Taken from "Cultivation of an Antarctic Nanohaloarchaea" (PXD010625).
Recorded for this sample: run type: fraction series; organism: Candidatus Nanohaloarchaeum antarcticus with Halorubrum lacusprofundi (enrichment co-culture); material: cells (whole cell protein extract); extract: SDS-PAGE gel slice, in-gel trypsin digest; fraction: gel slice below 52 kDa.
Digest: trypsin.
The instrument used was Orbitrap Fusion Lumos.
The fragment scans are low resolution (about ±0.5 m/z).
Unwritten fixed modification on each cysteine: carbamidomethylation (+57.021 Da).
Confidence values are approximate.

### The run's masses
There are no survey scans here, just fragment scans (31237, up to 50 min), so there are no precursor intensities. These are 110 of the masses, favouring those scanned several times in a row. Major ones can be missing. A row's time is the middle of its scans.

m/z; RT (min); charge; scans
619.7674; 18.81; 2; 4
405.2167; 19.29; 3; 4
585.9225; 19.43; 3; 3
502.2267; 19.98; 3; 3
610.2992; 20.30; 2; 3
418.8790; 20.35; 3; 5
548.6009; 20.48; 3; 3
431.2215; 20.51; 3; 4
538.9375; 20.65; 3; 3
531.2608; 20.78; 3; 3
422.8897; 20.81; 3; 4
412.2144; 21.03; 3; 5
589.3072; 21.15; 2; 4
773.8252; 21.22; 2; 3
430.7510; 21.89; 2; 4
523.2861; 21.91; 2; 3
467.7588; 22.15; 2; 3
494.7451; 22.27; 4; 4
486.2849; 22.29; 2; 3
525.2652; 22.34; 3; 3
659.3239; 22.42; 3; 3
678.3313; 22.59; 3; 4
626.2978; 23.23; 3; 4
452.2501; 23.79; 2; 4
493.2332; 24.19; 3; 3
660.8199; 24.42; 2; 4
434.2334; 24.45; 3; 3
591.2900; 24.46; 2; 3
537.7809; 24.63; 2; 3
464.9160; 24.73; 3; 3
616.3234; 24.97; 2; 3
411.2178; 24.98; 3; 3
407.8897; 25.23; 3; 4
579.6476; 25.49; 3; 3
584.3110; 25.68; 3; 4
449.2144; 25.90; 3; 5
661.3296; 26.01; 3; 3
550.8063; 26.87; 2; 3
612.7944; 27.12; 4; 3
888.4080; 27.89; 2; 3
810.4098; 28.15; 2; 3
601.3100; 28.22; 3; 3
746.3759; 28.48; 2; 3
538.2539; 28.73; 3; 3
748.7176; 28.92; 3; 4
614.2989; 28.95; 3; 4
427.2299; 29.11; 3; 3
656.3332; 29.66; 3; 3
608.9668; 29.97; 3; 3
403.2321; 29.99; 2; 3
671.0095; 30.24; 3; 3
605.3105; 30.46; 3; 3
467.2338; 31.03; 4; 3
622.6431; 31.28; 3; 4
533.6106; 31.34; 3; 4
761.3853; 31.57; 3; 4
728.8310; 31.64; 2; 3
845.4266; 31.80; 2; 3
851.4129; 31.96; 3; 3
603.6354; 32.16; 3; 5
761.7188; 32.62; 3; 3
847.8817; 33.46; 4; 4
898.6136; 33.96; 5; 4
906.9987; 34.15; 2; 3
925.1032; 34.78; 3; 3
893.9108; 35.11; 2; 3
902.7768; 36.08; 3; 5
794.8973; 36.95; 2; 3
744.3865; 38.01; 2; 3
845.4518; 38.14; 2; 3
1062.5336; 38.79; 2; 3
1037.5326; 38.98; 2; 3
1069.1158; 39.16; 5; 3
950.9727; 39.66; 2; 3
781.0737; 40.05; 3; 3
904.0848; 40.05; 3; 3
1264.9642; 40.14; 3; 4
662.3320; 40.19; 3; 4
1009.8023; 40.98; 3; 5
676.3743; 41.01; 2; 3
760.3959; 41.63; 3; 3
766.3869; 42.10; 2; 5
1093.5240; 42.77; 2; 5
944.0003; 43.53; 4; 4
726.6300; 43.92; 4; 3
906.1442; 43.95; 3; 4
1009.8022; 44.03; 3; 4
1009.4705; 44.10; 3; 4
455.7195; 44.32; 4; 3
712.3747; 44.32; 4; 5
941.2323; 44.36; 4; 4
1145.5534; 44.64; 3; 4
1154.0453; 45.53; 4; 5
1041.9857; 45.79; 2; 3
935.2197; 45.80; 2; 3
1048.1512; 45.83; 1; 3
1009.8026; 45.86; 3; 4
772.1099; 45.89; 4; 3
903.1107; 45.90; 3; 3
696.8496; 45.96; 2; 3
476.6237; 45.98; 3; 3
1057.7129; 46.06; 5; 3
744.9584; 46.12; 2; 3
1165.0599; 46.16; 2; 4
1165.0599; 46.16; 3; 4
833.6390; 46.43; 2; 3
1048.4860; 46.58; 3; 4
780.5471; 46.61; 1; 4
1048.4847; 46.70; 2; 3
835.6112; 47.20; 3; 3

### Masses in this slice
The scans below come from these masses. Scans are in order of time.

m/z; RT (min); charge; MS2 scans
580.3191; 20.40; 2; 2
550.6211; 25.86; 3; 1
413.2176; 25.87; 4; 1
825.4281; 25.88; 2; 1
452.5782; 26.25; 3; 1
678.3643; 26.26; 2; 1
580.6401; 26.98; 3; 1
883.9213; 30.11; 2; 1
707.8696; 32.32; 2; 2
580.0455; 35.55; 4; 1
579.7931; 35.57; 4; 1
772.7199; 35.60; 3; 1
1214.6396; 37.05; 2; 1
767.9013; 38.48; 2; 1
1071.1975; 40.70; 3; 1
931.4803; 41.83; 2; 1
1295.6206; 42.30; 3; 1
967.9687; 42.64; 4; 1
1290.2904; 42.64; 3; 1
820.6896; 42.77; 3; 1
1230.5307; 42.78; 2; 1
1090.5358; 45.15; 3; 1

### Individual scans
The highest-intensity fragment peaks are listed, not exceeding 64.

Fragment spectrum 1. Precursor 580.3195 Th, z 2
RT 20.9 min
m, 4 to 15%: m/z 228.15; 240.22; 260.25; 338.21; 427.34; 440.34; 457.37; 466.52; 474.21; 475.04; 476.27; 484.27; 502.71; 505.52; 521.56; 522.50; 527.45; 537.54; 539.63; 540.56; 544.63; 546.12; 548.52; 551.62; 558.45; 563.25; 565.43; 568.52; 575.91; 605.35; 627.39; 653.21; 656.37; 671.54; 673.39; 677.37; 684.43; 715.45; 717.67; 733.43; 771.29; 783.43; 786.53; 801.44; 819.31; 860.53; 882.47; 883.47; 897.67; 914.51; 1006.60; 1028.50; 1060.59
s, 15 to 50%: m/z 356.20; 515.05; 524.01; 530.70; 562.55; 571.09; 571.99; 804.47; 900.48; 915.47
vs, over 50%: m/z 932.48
ID: VKQAQESEKL
P(correct): 0.99
Runners-up: none
Peaks accounted for: 228.15 [b2+], 260.25 [y2+], 338.21 [b3-H2O+], 356.20 [b3+], 427.34 [b4+], 476.27 [y4+], 515.05 [b9++], 530.70 [y9++], 605.35 [y5+], 656.37 [a6+], 684.43 [b6+], 715.45 [y6-H2O+], 733.43 [y6+], 771.29 [b7+], 804.47 [y7+], 882.47 [b8-H2O+], 883.47 [b8-NH3+], 900.48 [b8+], 914.51 [y8-H2O+], 915.47 [y8-NH3+], 932.48 [y8+], 1028.50 [b9+], 1060.59 [y9+]

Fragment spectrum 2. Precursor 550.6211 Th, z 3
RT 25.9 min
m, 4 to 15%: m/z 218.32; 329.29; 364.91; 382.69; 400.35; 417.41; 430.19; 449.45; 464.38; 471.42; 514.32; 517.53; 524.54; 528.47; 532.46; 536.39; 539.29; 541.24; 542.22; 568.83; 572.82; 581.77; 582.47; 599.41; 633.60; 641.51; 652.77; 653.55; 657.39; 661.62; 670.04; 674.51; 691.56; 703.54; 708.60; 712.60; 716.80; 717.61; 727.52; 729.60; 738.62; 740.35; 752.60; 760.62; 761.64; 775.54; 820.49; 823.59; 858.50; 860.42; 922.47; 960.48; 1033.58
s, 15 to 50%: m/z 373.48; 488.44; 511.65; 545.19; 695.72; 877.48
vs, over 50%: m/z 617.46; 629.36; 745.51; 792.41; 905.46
ID: IRDEDYIKEAAQAK
P(correct): 0.99
Runners-up: none
Peaks accounted for: 218.32 [y2+], 329.29 [y3-NH3+], 373.48 [y7++], 400.35 [y4-NH3+], 417.41 [y4+], 471.42 [y5-NH3+], 488.44 [y5+], 511.65 [y9++], 514.32 [b4+], 517.53 [b8++], 568.83 [y10++], 572.82 [b9-H2O++], 581.77 [b9++], 599.41 [y6-H2O+], 617.46 [y6+ or b10++], 629.36 [b5+], 633.60 [y11++], 652.77 [b11++], 727.52 [y7-H2O+], 745.51 [y7+], 752.60 [b13++], 792.41 [b6+], 858.50 [y8+], 905.46 [b7+], 1033.58 [b8+]

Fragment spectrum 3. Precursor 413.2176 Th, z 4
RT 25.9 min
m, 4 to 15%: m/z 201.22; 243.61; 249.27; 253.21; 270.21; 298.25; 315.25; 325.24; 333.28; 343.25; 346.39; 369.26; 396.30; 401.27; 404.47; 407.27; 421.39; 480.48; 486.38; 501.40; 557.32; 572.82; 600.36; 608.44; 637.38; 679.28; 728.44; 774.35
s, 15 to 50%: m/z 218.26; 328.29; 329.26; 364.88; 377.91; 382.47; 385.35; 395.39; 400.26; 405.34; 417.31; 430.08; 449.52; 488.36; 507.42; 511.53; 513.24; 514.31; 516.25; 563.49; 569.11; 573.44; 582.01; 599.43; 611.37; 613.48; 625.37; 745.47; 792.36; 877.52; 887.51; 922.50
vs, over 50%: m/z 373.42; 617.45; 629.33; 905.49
Same neutral mass as scan 2, at another charge and at about the same time. Recurring here: that scan's b9++, y2+, y4+, y5+, y7+, y7++, y9++ and y10++.
ID: IRDEDYIKEAAQAK
P(correct): 0.99
Runners-up: none
Peaks accounted for: 218.26 [y2+], 253.21 [b2-NH3+], 270.21 [b2+], 315.25 [b5++], 328.29 [y3-H2O+], 329.26 [y3-NH3+], 346.39 [y3+], 373.42 [y7++], 385.35 [b3+], 400.26 [y4-NH3+], 417.31 [y4+], 430.08 [y8++], 488.36 [y5+], 511.53 [y9++], 513.24 [y13+++], 569.11 [y10++], 582.01 [b9++], 611.37 [b5-H2O+], 617.45 [y6+ or b10++], 629.33 [b5+], 745.47 [y7+], 774.35 [b6-H2O+], 792.36 [b6+], 887.51 [b7-H2O+], 905.49 [b7+]

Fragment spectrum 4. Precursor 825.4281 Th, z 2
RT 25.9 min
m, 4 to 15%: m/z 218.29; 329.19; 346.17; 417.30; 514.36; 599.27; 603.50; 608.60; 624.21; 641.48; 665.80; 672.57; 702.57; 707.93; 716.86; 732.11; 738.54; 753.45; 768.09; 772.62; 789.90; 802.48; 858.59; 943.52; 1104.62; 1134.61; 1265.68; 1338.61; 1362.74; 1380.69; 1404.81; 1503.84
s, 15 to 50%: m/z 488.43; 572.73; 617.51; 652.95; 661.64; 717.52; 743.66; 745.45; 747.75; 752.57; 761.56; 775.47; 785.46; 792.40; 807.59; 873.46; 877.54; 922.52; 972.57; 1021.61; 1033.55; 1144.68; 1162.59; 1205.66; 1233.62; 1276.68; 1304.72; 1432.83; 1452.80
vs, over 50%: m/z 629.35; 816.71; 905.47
The same neutral mass as scan 2, at another charge and at about the same time. Recurring here: that scan's b8+, b11++, b13++, y2+, y4+, y5+, y7+ and y8+.
ID: IRDEDYIKEAAQAK
P(correct): 0.99
Runners-up: none
Peaks accounted for: 218.29 [y2+], 329.19 [y3-NH3+], 346.17 [y3+], 417.30 [y4+], 488.43 [y5+], 514.36 [b4+], 599.27 [y6-H2O+], 617.51 [y6+ or b10++], 629.35 [b5+], 652.95 [b11++], 716.86 [b12++], 745.45 [y7+], 752.57 [b13++], 792.40 [b6+], 816.71 [p-H2O++], 858.59 [y8+], 905.47 [b7+], 1021.61 [y9+], 1033.55 [b8+], 1134.61 [a9+], 1144.68 [b9-H2O+], 1162.59 [b9+], 1205.66 [a10+], 1233.62 [b10+], 1265.68 [y11+], 1276.68 [a11+], 1304.72 [b11+], 1362.74 [y12-H2O+], 1380.69 [y12+], 1432.83 [b12+], 1503.84 [b13+]

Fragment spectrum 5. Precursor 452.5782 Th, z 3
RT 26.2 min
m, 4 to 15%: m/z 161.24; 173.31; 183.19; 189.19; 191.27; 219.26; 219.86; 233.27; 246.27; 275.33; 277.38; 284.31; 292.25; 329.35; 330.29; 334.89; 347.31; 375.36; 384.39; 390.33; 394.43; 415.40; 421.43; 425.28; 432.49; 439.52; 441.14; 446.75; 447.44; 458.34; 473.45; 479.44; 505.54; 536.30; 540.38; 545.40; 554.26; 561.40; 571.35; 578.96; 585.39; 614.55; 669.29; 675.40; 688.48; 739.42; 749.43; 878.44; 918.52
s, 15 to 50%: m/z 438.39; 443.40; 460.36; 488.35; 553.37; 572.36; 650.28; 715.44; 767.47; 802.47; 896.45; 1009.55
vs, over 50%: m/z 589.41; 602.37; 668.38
ID: KAFLEVDDYKK
P(correct): 0.99
Runners-up: none
Peaks accounted for: 183.19 [b2-NH3+], 219.86 [y3++], 275.33 [y2+], 277.38 [y4++], 329.35 [b3-H2O+], 330.29 [b3-NH3+], 334.89 [y5++], 347.31 [b3+], 375.36 [y6-H2O++], 384.39 [y6++], 438.39 [y3+], 439.52 [y3+ isotope], 443.40 [b4-NH3+], 460.36 [b4+], 505.54 [y8++], 536.30 [y4-NH3+], 553.37 [y4+], 554.26 [y4+ isotope], 571.35 [b5-H2O+], 572.36 [b5-NH3+], 578.96 [y9++], 589.41 [b5+], 614.55 [y10++], 668.38 [y5+], 669.29 [y5+ isotope], 688.48 [b6+], 749.43 [y6-H2O+], 767.47 [y6+], 878.44 [y7-H2O+], 896.45 [y7+], 918.52 [b8+], 1009.55 [y8+]

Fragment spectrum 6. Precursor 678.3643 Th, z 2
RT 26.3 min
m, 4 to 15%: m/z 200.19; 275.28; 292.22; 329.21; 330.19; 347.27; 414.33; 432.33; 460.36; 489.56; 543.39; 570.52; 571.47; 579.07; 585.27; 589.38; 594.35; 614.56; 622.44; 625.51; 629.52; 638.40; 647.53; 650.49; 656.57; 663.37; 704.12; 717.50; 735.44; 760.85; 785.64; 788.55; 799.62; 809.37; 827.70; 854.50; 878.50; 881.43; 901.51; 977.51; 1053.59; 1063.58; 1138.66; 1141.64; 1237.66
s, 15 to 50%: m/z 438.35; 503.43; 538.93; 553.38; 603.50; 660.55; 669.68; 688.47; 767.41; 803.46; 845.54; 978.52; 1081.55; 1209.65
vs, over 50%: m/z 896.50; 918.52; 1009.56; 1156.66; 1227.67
Same neutral mass as scan 5, in a different charge state and at about the same time. Shared peaks include that scan's y2+, y3+, y4+, y6+, y7+, y8+, y9++ and y10++.
ID: KAFLEVDDYKK
P(correct): 0.99
Runners-up: none
Peaks accounted for: 200.19 [b2+], 275.28 [y2+], 329.21 [b3-H2O+], 330.19 [b3-NH3+], 347.27 [b3+], 432.33 [a4+], 438.35 [y3+], 460.36 [b4+], 553.38 [y4+], 571.47 [b5-H2O+], 579.07 [y9++], 589.38 [b5+], 614.56 [y10++], 650.49 [y5-H2O+], 669.68 [p-H2O++], 688.47 [b6+], 767.41 [y6+], 803.46 [b7+], 878.50 [y7-H2O+], 896.50 [y7+], 901.51 [b8-NH3+], 918.52 [b8+], 1009.56 [y8+], 1053.59 [a9+], 1063.58 [b9-H2O+], 1081.55 [b9+], 1138.66 [y9-H2O+], 1156.66 [y9+], 1209.65 [b10+], 1227.67 [y10+]

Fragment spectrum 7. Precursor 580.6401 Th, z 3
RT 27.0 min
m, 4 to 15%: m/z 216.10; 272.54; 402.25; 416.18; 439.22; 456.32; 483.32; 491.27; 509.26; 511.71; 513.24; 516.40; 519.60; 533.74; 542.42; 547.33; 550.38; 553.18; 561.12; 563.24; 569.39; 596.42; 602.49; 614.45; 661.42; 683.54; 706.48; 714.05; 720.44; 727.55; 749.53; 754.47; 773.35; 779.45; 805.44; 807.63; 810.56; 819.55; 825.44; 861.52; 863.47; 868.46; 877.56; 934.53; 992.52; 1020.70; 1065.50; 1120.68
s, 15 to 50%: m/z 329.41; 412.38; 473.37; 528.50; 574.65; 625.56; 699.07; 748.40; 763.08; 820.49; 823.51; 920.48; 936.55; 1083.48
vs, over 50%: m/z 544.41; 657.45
ID: TNKFEQDGYLAAVRK
P(correct): 0.99
Runners-up: none
Peaks accounted for: 216.10 [b2+], 329.41 [y6++], 402.25 [y3+], 439.22 [y8++], 456.32 [y4-NH3+], 473.37 [y4+], 491.27 [b4+], 542.42 [b9++], 544.41 [y5+], 547.33 [y14+++], 561.12 [y10++], 574.65 [p-H2O+++], 625.56 [y11++ or b11-H2O++], 657.45 [y6+], 699.07 [y12++], 720.44 [a6+], 748.40 [b6+], 749.53 [b6+ isotope], 763.08 [y13++], 820.49 [y7+], 863.47 [b7+], 877.56 [y8+], 920.48 [b8+], 992.52 [y9+], 1065.50 [b9-H2O+], 1083.48 [b9+], 1120.68 [y10+]

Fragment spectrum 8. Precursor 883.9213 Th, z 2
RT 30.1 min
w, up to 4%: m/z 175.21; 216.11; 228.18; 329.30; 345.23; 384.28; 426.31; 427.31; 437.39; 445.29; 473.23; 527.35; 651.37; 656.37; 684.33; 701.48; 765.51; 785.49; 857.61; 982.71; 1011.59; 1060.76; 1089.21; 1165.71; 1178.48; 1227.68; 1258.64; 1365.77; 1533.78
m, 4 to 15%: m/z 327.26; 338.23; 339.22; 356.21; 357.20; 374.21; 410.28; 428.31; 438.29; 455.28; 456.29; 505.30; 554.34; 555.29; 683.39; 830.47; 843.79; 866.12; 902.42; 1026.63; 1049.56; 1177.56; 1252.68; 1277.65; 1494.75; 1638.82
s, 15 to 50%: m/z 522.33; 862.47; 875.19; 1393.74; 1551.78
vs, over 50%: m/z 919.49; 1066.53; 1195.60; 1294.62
ID: QSGTVVEFGPNEPSYR
P(correct): 0.99
Runners-up: none
Peaks accounted for: 175.21 [y1+], 216.11 [b2+], 338.23 [y2+], 356.21 [b4-H2O+], 357.20 [b4-NH3+], 374.21 [b4+], 445.29 [a5+], 455.28 [b5-H2O+], 456.29 [b5-NH3+], 473.23 [b5+], 505.30 [y4-NH3+], 522.33 [y4+], 554.34 [b6-H2O+], 651.37 [y5+], 683.39 [b7-H2O+], 701.48 [b7+], 765.51 [y6+], 830.47 [b8-H2O+], 862.47 [y7+], 875.19 [p-H2O++], 902.42 [y8-NH3+], 919.49 [y8+], 1049.56 [y9-NH3+], 1066.53 [y9+], 1177.56 [y10-H2O+], 1195.60 [y10+], 1227.68 [b12-H2O+], 1277.65 [y11-NH3+], 1294.62 [y11+], 1393.74 [y12+], 1494.75 [y13+], 1533.78 [y14-H2O+], 1551.78 [y14+], 1638.82 [y15+]

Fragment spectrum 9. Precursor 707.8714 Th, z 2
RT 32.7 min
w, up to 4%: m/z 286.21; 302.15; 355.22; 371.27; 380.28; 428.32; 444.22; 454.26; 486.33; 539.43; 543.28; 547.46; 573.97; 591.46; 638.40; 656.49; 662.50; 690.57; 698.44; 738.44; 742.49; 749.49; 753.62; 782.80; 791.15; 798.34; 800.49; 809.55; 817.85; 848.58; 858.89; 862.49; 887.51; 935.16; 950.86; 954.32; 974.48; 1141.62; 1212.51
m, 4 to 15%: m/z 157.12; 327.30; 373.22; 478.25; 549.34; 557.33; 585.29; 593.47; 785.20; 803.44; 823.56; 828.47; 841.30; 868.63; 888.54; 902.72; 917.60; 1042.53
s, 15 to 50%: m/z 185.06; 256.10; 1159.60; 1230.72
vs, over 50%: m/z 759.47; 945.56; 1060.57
ID: ALAVDGEPIAAMTR
P(correct): 0.99
Runners-up: none
Peaks accounted for: 185.06 [b2+], 256.10 [b3+], 327.30 [a4+], 355.22 [b4+], 380.28 [y7++], 478.25 [y4+], 549.34 [y5+], 638.40 [b7-H2O+], 656.49 [b7+], 662.50 [y6+], 742.49 [y7-NH3+], 759.47 [y7+], 848.58 [b9-H2O+], 888.54 [y8+], 945.56 [y9+], 1042.53 [y10-H2O+], 1060.57 [y10+], 1141.62 [y11-H2O+], 1159.60 [y11+], 1230.72 [y12+]

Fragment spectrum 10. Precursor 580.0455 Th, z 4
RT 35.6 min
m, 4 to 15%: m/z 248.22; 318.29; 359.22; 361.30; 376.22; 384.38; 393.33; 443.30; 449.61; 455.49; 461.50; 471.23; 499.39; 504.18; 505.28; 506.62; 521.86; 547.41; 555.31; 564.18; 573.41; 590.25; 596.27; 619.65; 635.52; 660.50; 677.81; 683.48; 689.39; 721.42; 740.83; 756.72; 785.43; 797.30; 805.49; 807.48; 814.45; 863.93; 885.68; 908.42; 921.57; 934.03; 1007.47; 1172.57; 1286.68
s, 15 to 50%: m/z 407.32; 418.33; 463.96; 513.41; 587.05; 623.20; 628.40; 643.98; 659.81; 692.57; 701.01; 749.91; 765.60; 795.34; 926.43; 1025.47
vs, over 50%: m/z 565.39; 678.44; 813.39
ID: FALEEVEGSVQDAYAKEFKR with an M+1 precursor
P(correct): 0.99
Runners-up: none
Peaks accounted for: 443.30 [b4-H2O+], 471.23 [y7++], 590.25 [b5+], 619.65 [y16+++ or y10-H2O++], 628.40 [y10++], 643.98 [b12-H2O++], 677.81 [y11++], 721.42 [y12++], 749.91 [y13++], 805.49 [b15++ or y14-H2O++], 863.93 [y15++], 934.03 [b17++], 1007.47 [b18++], 1286.68 [b12-H2O+]

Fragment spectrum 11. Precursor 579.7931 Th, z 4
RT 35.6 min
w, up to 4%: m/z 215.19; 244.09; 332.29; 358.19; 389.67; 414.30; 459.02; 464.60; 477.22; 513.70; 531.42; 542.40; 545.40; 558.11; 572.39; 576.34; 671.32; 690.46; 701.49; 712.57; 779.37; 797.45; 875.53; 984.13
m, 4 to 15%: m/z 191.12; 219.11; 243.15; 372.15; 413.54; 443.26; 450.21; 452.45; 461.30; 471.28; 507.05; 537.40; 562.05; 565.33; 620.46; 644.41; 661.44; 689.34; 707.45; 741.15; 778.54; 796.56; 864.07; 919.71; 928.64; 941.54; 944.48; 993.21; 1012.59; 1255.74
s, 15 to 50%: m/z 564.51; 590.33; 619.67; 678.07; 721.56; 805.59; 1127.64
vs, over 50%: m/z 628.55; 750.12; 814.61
ID: FALEEVEGSVQDAYAKEFKR
P(correct): 0.99
Runners-up: none
Peaks accounted for: 191.12 [a2+], 219.11 [b2+], 332.29 [b3+], 443.26 [b4-H2O+], 461.30 [b4+], 471.28 [y7++], 507.05 [y8++], 531.42 [b10++], 564.51 [y9++], 572.39 [b5-H2O+], 590.33 [b5+], 619.67 [y16+++], 628.55 [y10++], 671.32 [b6-H2O+], 678.07 [y11++], 689.34 [b6+], 707.45 [y5+], 721.56 [y12++], 741.15 [y13-H2O++], 750.12 [y13++], 778.54 [y6+], 779.37 [y6+ isotope], 805.59 [b15++ or y14-H2O++], 814.61 [y14++], 864.07 [y15++], 875.53 [b8+], 928.64 [y16++], 941.54 [y7+], 944.48 [b9-H2O+], 993.21 [y17++], 1012.59 [y8+], 1127.64 [y9+], 1255.74 [y10+]

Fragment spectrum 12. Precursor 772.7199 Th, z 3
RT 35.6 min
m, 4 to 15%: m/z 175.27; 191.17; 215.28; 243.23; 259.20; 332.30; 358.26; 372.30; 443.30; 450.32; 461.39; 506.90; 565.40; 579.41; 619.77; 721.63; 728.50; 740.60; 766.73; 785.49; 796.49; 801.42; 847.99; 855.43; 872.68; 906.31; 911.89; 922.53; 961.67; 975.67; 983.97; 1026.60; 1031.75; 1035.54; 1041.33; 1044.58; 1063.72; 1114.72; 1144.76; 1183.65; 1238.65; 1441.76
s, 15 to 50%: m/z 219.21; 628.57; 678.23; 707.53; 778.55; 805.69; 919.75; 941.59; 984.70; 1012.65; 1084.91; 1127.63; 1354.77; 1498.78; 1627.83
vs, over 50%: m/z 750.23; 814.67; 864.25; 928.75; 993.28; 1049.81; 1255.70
The same neutral mass as scan 11, at another charge and at about the same time. The peaks in common include that scan's y10++, y11++, y12++, y13++, y14++, y15++, y16++ and y17++.
ID: FALEEVEGSVQDAYAKEFKR
P(correct): 0.99
Runners-up: none
Peaks accounted for: 175.27 [y1+], 191.17 [a2+], 219.21 [b2+], 332.30 [b3+], 443.30 [b4-H2O+], 450.32 [y3+], 461.39 [b4+], 506.90 [y8++], 579.41 [y4+], 628.57 [y10++], 678.23 [y11++], 707.53 [y5+], 721.63 [y12++], 750.23 [y13++], 766.73 [p-H2O+++], 778.55 [y6+], 796.49 [b15-H2O++], 801.42 [b7-NH3+], 805.69 [b15++], 814.67 [y14++], 864.25 [y15++], 919.75 [y16-H2O++], 928.75 [y16++], 941.59 [y7+], 993.28 [y17++], 1012.65 [y8+], 1049.81 [y18++], 1084.91 [y19++], 1127.63 [y9+], 1238.65 [y10-NH3+], 1255.70 [y10+], 1354.77 [y11+], 1441.76 [y12+], 1498.78 [y13+], 1627.83 [y14+]

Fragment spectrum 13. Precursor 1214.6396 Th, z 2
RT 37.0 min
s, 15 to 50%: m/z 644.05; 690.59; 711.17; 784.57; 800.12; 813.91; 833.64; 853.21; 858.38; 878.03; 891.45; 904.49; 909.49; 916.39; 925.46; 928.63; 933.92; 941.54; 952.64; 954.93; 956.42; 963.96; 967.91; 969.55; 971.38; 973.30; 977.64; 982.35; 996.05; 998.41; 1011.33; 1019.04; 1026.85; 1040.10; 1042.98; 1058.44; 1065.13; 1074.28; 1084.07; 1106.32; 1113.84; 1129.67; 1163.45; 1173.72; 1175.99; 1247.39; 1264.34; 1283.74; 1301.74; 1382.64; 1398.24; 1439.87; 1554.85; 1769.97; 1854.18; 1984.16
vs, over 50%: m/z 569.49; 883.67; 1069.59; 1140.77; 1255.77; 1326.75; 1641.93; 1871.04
ID: TTLELTQSDLADAADVSQPLIAR
P(correct): 0.90
Runners-up: none
Peaks accounted for: 569.49 [y5+], 784.57 [y7+], 883.67 [y8+], 1069.59 [y10+], 1113.84 [y21++], 1140.77 [y11+], 1173.72 [b11+], 1255.77 [y12+], 1326.75 [y13+], 1439.87 [y14+], 1554.85 [y15+], 1641.93 [y16+], 1769.97 [y17+], 1871.04 [y18+], 1984.16 [y19+]

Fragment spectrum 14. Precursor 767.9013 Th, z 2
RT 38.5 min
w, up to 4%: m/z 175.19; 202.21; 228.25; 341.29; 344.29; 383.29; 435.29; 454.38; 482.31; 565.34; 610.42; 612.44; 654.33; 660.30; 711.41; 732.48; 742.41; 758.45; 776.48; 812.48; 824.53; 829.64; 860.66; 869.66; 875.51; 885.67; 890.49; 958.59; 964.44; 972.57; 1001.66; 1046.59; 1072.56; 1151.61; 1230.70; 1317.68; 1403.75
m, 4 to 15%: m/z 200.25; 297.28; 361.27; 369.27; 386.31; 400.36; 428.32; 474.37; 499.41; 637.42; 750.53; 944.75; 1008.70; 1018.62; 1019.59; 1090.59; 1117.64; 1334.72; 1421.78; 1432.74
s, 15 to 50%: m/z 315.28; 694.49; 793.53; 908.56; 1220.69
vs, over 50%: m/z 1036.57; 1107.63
ID: ISNLAQDVGYLWR
P(correct): 0.99
Runners-up: none
Peaks accounted for: 175.19 [y1+], 297.28 [b3-H2O+], 315.28 [b3+], 344.29 [y2-NH3+], 361.27 [y2+], 400.36 [a4+], 428.32 [b4+], 474.37 [y3+], 482.31 [b5-NH3+], 499.41 [b5+], 610.42 [b6-NH3+], 637.42 [y4+], 694.49 [y5+], 711.41 [y12++], 742.41 [b7+], 776.48 [y6-NH3+], 793.53 [y6+], 824.53 [b8-NH3+], 890.49 [y7-H2O+], 908.56 [y7+], 1018.62 [y8-H2O+], 1019.59 [y8-NH3+], 1036.57 [y8+], 1090.59 [y9-NH3+], 1107.63 [y9+], 1220.69 [y10+], 1317.68 [y11-NH3+], 1334.72 [y11+], 1403.75 [y12-H2O+], 1421.78 [y12+]

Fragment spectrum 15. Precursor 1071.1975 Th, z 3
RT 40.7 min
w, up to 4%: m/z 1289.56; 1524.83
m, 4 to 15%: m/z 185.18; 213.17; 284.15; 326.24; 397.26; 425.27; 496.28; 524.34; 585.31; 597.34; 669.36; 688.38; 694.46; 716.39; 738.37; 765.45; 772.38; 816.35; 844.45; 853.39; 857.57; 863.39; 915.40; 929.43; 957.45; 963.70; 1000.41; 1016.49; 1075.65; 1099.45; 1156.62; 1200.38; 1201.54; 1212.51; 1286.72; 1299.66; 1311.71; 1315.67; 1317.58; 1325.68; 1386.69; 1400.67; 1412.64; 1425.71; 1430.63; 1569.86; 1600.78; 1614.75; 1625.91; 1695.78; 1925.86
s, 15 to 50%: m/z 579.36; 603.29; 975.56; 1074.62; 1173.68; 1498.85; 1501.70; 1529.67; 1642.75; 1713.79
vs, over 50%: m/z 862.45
ID: IVDGETVFDGDHDEIAPDLVVIPADGFDLK
P(correct): 0.90
Runners-up: none
Peaks accounted for: 185.18 [a2+], 213.17 [b2+], 496.28 [b5-H2O+], 579.36 [y5+], 597.34 [b6-H2O+], 694.46 [y6+], 765.45 [y7+], 844.45 [y8-H2O+], 857.57 [b16++], 862.45 [y8+], 863.39 [y8+ isotope], 957.45 [y9-H2O+], 963.70 [b18++], 975.56 [y9+], 1000.41 [y28+++], 1074.62 [y10+], 1075.65 [y10+ isotope], 1156.62 [y11-NH3+], 1173.68 [y11+], 1286.72 [y12+], 1317.58 [b25++], 1400.67 [b13+], 1498.85 [y14+], 1501.70 [a14+], 1529.67 [b14+], 1569.86 [y15+], 1642.75 [b15+], 1695.78 [b16-H2O+], 1713.79 [b16+], 1925.86 [b18+]

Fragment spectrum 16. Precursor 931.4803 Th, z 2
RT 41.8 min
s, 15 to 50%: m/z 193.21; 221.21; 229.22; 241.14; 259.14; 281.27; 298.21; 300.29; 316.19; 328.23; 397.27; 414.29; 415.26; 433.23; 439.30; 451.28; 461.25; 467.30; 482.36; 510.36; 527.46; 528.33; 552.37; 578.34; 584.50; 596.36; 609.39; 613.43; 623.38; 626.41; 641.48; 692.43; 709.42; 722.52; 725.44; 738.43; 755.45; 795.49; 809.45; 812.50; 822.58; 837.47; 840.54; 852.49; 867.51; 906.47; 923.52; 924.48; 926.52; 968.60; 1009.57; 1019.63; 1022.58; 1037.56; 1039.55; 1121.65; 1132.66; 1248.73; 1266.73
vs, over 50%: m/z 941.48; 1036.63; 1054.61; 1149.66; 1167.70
ID: GAAGASLLNGELLVEEGYV
P(correct): 0.99
Runners-up: none
Peaks accounted for: 229.22 [a4+], 281.27 [y2+], 300.29 [a5+], 328.23 [b5+], 397.27 [b6-H2O+], 415.26 [b6+], 467.30 [y4+], 510.36 [b7-H2O+], 528.33 [b7+], 578.34 [y5-H2O+], 596.36 [y5+], 613.43 [a8+], 623.38 [b8-H2O+], 641.48 [b8+], 738.43 [b9-NH3+], 755.45 [b9+], 795.49 [b10-NH3+], 812.50 [b10+], 941.48 [b11+], 1036.63 [b12-H2O+], 1054.61 [b12+], 1149.66 [b13-H2O+], 1167.70 [b13+], 1248.73 [b14-H2O+], 1266.73 [b14+]

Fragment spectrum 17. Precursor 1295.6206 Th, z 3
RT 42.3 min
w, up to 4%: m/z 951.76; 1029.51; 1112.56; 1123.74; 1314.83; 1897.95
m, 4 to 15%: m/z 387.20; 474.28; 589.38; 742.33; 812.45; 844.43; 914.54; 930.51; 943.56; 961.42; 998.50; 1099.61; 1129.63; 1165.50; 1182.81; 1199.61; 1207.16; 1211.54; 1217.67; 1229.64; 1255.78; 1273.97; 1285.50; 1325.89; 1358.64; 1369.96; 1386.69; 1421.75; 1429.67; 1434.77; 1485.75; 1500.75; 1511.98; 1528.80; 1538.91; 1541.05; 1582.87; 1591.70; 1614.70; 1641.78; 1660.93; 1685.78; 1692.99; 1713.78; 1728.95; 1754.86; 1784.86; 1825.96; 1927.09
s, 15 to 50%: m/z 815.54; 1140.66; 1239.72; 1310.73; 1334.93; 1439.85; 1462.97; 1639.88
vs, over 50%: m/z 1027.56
ID: IADEAGM(ox)TGVGGAAPSAHYGETADTVEAVLPDLLDAVER
P(correct): 0.99
Runners-up: none
Peaks accounted for: 474.28 [y4+], 589.38 [y5+], 815.54 [y7+], 844.43 [b9-H2O+], 930.51 [y8+], 961.42 [b10+], 1027.56 [y9+], 1140.66 [y10+], 1199.61 [b14-H2O+], 1207.16 [y22++], 1217.67 [b14+], 1239.72 [y11+], 1310.73 [y12+], 1334.93 [y25++], 1369.96 [y26++], 1421.75 [y13-H2O+], 1429.67 [b30++], 1439.85 [y13+], 1462.97 [y29++], 1538.91 [y14+], 1541.05 [y31++], 1591.70 [b18-H2O+ or y32++], 1639.88 [y15+], 1728.95 [y35++], 1754.86 [y16+], 1825.96 [y17+], 1927.09 [y18+]

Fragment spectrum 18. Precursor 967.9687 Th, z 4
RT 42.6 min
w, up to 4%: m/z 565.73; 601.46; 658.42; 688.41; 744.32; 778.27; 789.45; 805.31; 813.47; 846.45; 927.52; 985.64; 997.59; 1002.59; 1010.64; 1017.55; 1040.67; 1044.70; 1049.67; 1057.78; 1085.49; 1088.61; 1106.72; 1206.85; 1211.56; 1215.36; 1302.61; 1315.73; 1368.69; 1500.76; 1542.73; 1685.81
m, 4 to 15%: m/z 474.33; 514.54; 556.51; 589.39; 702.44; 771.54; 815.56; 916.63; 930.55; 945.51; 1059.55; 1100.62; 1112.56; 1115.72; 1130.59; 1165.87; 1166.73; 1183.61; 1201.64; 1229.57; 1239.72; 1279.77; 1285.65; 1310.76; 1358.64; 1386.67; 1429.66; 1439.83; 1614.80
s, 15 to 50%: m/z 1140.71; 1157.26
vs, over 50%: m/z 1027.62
Relative to scan 17, the neutral mass is about 15.99 Da lighter. Shared peaks include that scan's y5+, y7+, y8+, y9+, y10+, y11+, y12+ and y13+. Moved by the same mass: scan 17's b10+ to 945.51, b14+ to 1201.64.
ID: IADEAGMTGVGGAAPSAHYGETADTVEAVLPDLLDAVER
P(correct): 0.99
Runners-up: none
Peaks accounted for: 474.33 [y4+], 514.54 [y9++], 589.39 [y5+], 688.41 [b7+], 702.44 [y6+], 789.45 [b8+], 815.56 [y7+], 846.45 [b9+], 927.52 [b10-H2O+], 930.55 [y8+], 945.51 [b10+], 1002.59 [b11+], 1027.62 [y9+], 1059.55 [b12+], 1112.56 [b13-H2O+], 1115.72 [b24++], 1130.59 [b13+], 1140.71 [y10+], 1157.26 [b25-H2O++], 1183.61 [b14-H2O+], 1201.64 [b14+], 1239.72 [y11+], 1310.76 [y12+], 1315.73 [b28++], 1439.83 [y13+]

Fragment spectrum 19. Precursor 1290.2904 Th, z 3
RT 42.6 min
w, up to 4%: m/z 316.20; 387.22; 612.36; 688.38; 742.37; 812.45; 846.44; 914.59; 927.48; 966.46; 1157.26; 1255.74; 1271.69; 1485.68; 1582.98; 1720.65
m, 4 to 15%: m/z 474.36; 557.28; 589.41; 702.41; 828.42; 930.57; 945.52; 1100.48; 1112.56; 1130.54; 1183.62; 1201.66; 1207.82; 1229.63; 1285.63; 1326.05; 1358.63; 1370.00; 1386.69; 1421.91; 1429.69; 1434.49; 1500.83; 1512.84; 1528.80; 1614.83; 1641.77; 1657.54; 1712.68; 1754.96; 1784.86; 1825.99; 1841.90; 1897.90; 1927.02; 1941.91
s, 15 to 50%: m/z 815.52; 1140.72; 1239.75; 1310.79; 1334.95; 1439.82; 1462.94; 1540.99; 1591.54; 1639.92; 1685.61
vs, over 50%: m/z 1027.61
The same neutral mass as scan 18, at another charge and at about the same time. The peaks in common include that scan's y6+, y7+, y8+, y9+, y10+, y11+, y12+ and y13+.
ID: IADEAGMTGVGGAAPSAHYGETADTVEAVLPDLLDAVER
P(correct): 0.99
Runners-up: none
Peaks accounted for: 474.36 [y4+], 557.28 [b6+], 589.41 [y5+], 688.38 [b7+], 702.41 [y6+], 815.52 [y7+], 828.42 [b9-H2O+], 846.44 [b9+], 927.48 [b10-H2O+], 930.57 [y8+], 945.52 [b10+], 1027.61 [y9+], 1112.56 [b13-H2O+], 1130.54 [b13+], 1140.72 [y10+], 1157.26 [b25-H2O++], 1183.62 [b14-H2O+], 1201.66 [b14+], 1239.75 [y11+], 1310.79 [y12+], 1334.95 [y25++], 1370.00 [y26++], 1434.49 [y28++], 1439.82 [y13+], 1462.94 [y29++], 1540.99 [y31++], 1591.54 [y32++], 1639.92 [y15+], 1685.61 [y34++], 1754.96 [y16+], 1825.99 [y17+], 1927.02 [y18+]

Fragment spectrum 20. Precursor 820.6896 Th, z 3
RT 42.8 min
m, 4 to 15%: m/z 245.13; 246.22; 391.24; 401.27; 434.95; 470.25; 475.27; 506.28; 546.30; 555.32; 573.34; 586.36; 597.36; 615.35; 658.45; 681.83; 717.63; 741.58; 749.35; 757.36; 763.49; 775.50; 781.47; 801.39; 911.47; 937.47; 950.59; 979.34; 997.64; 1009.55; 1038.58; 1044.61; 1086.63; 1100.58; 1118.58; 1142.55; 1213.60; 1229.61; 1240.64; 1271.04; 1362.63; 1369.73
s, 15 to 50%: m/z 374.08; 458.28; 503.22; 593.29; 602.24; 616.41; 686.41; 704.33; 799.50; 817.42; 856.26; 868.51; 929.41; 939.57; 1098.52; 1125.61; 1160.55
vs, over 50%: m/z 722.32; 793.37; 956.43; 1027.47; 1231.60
ID: IGDDTLAMLDDAMAAYAESDSER
P(correct): 0.99
Runners-up: none
Peaks accounted for: 391.24 [y3+], 401.27 [b4+], 506.28 [y4+], 593.29 [y5+], 597.36 [b6-H2O+], 615.35 [b6+], 616.41 [b12++], 658.45 [a7+], 681.83 [b13++], 686.41 [b7+], 704.33 [y6-H2O+], 717.63 [b14++], 722.32 [y6+], 775.50 [y7-H2O+], 793.37 [y7+], 799.50 [b8-H2O+], 817.42 [b8+], 956.43 [y8+], 1009.55 [y9-H2O+], 1027.47 [y9+], 1098.52 [y10+], 1142.55 [b11-H2O+], 1160.55 [b11+], 1213.60 [b12-H2O+], 1229.61 [y11+], 1231.60 [b12+], 1362.63 [b13+]

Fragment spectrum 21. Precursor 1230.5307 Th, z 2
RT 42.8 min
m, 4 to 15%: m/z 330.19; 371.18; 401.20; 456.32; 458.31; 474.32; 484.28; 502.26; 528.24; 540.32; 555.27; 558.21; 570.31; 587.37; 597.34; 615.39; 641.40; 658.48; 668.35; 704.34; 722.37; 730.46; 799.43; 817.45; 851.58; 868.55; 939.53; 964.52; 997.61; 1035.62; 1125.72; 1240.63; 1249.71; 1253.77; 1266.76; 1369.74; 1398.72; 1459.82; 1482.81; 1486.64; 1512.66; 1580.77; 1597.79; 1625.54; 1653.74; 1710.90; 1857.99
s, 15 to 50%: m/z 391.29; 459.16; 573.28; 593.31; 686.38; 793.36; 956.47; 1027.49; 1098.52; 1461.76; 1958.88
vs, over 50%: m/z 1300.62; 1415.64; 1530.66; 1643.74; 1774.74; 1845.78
Same neutral mass as scan 20, at another charge and at about the same time. Recurring here: scan 20's b8+, y3+, y5+, y6+, y7+, y8+, y9+ and y10+.
ID: IGDDTLAMLDDAMAAYAESDSER
P(correct): 0.99
Runners-up: none
Peaks accounted for: 391.29 [y3+], 401.20 [b4+], 474.32 [a5+], 484.28 [b5-H2O+], 502.26 [b5+], 587.37 [a6+], 593.31 [y5+], 597.34 [b6-H2O+], 615.39 [b6+], 658.48 [a7+], 668.35 [b7-H2O+], 686.38 [b7+], 704.34 [y6-H2O+], 722.37 [y6+], 793.36 [y7+], 799.43 [b8-H2O+], 817.45 [b8+], 956.47 [y8+], 1027.49 [y9+], 1098.52 [y10+], 1300.62 [y12+], 1398.72 [y13-NH3+], 1415.64 [y13+], 1486.64 [b15-H2O+], 1512.66 [y14-H2O+], 1530.66 [y14+], 1643.74 [y15+], 1710.90 [a17+], 1774.74 [y16+], 1845.78 [y17+], 1958.88 [y18+]

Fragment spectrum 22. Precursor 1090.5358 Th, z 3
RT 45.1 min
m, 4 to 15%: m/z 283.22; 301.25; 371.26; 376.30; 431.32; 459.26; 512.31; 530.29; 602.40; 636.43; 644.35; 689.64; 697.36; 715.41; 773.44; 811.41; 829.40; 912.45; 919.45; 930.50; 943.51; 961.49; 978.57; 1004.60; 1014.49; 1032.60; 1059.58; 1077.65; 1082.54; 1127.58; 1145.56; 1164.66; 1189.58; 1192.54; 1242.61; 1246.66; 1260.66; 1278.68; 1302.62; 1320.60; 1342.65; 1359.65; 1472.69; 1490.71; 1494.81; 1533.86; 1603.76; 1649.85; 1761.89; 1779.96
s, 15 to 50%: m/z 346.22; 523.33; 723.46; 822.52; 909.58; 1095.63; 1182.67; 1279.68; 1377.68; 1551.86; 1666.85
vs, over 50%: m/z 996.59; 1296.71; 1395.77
ID: TEDIAGGANTFDQGIIDGVVNSVSSVSLFGGSR
P(correct): 0.99
Runners-up: none
Peaks accounted for: 301.25 [y3-H2O+], 346.22 [b3+], 376.30 [y4+], 431.32 [a4+], 459.26 [b4+], 512.31 [b5-H2O+], 523.33 [y5+], 530.29 [b5+], 636.43 [y6+], 644.35 [b7+], 697.36 [b8-H2O+], 715.41 [b8+], 723.46 [y7+], 811.41 [b9-H2O+], 822.52 [y8+], 829.40 [b9+], 909.58 [y9+], 912.45 [b10-H2O+], 930.50 [b10+], 996.59 [y10+], 1059.58 [b11-H2O+], 1077.65 [b11+ or y11-H2O+], 1095.63 [y11+], 1182.67 [y12+], 1192.54 [b12+], 1279.68 [y13-NH3+], 1296.71 [y13+], 1302.62 [b13-H2O+], 1320.60 [b13+], 1359.65 [b14-H2O+], 1377.68 [b14+], 1395.77 [y14+], 1472.69 [b15-H2O+], 1490.71 [b15+], 1494.81 [y15+], 1533.86 [y16-H2O+], 1551.86 [y16+], 1603.76 [b16+], 1649.85 [y17-NH3+], 1666.85 [y17+], 1779.96 [y18+]

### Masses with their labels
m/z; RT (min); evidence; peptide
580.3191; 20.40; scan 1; VKQAQESEKL
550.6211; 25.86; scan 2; IRDEDYIKEAAQAK
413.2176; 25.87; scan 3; IRDEDYIKEAAQAK
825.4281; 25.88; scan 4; IRDEDYIKEAAQAK
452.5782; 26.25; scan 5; KAFLEVDDYKK
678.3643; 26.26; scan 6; KAFLEVDDYKK
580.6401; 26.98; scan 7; TNKFEQDGYLAAVRK
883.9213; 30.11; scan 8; QSGTVVEFGPNEPSYR
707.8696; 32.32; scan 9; ALAVDGEPIAAMTR
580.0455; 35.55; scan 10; FALEEVEGSVQDAYAKEFKR with an M+1 precursor
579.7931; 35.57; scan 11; FALEEVEGSVQDAYAKEFKR
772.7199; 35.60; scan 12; FALEEVEGSVQDAYAKEFKR
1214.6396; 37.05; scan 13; TTLELTQSDLADAADVSQPLIAR
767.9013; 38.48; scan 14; ISNLAQDVGYLWR
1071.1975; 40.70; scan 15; IVDGETVFDGDHDEIAPDLVVIPADGFDLK
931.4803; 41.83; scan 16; GAAGASLLNGELLVEEGYV
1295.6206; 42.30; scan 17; IADEAGM(ox)TGVGGAAPSAHYGETADTVEAVLPDLLDAVER
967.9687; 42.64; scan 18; IADEAGMTGVGGAAPSAHYGETADTVEAVLPDLLDAVER
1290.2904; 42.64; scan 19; IADEAGMTGVGGAAPSAHYGETADTVEAVLPDLLDAVER
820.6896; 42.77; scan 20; IGDDTLAMLDDAMAAYAESDSER
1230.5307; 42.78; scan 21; IGDDTLAMLDDAMAAYAESDSER
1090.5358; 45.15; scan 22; TEDIAGGANTFDQGIIDGVVNSVSSVSLFGGSR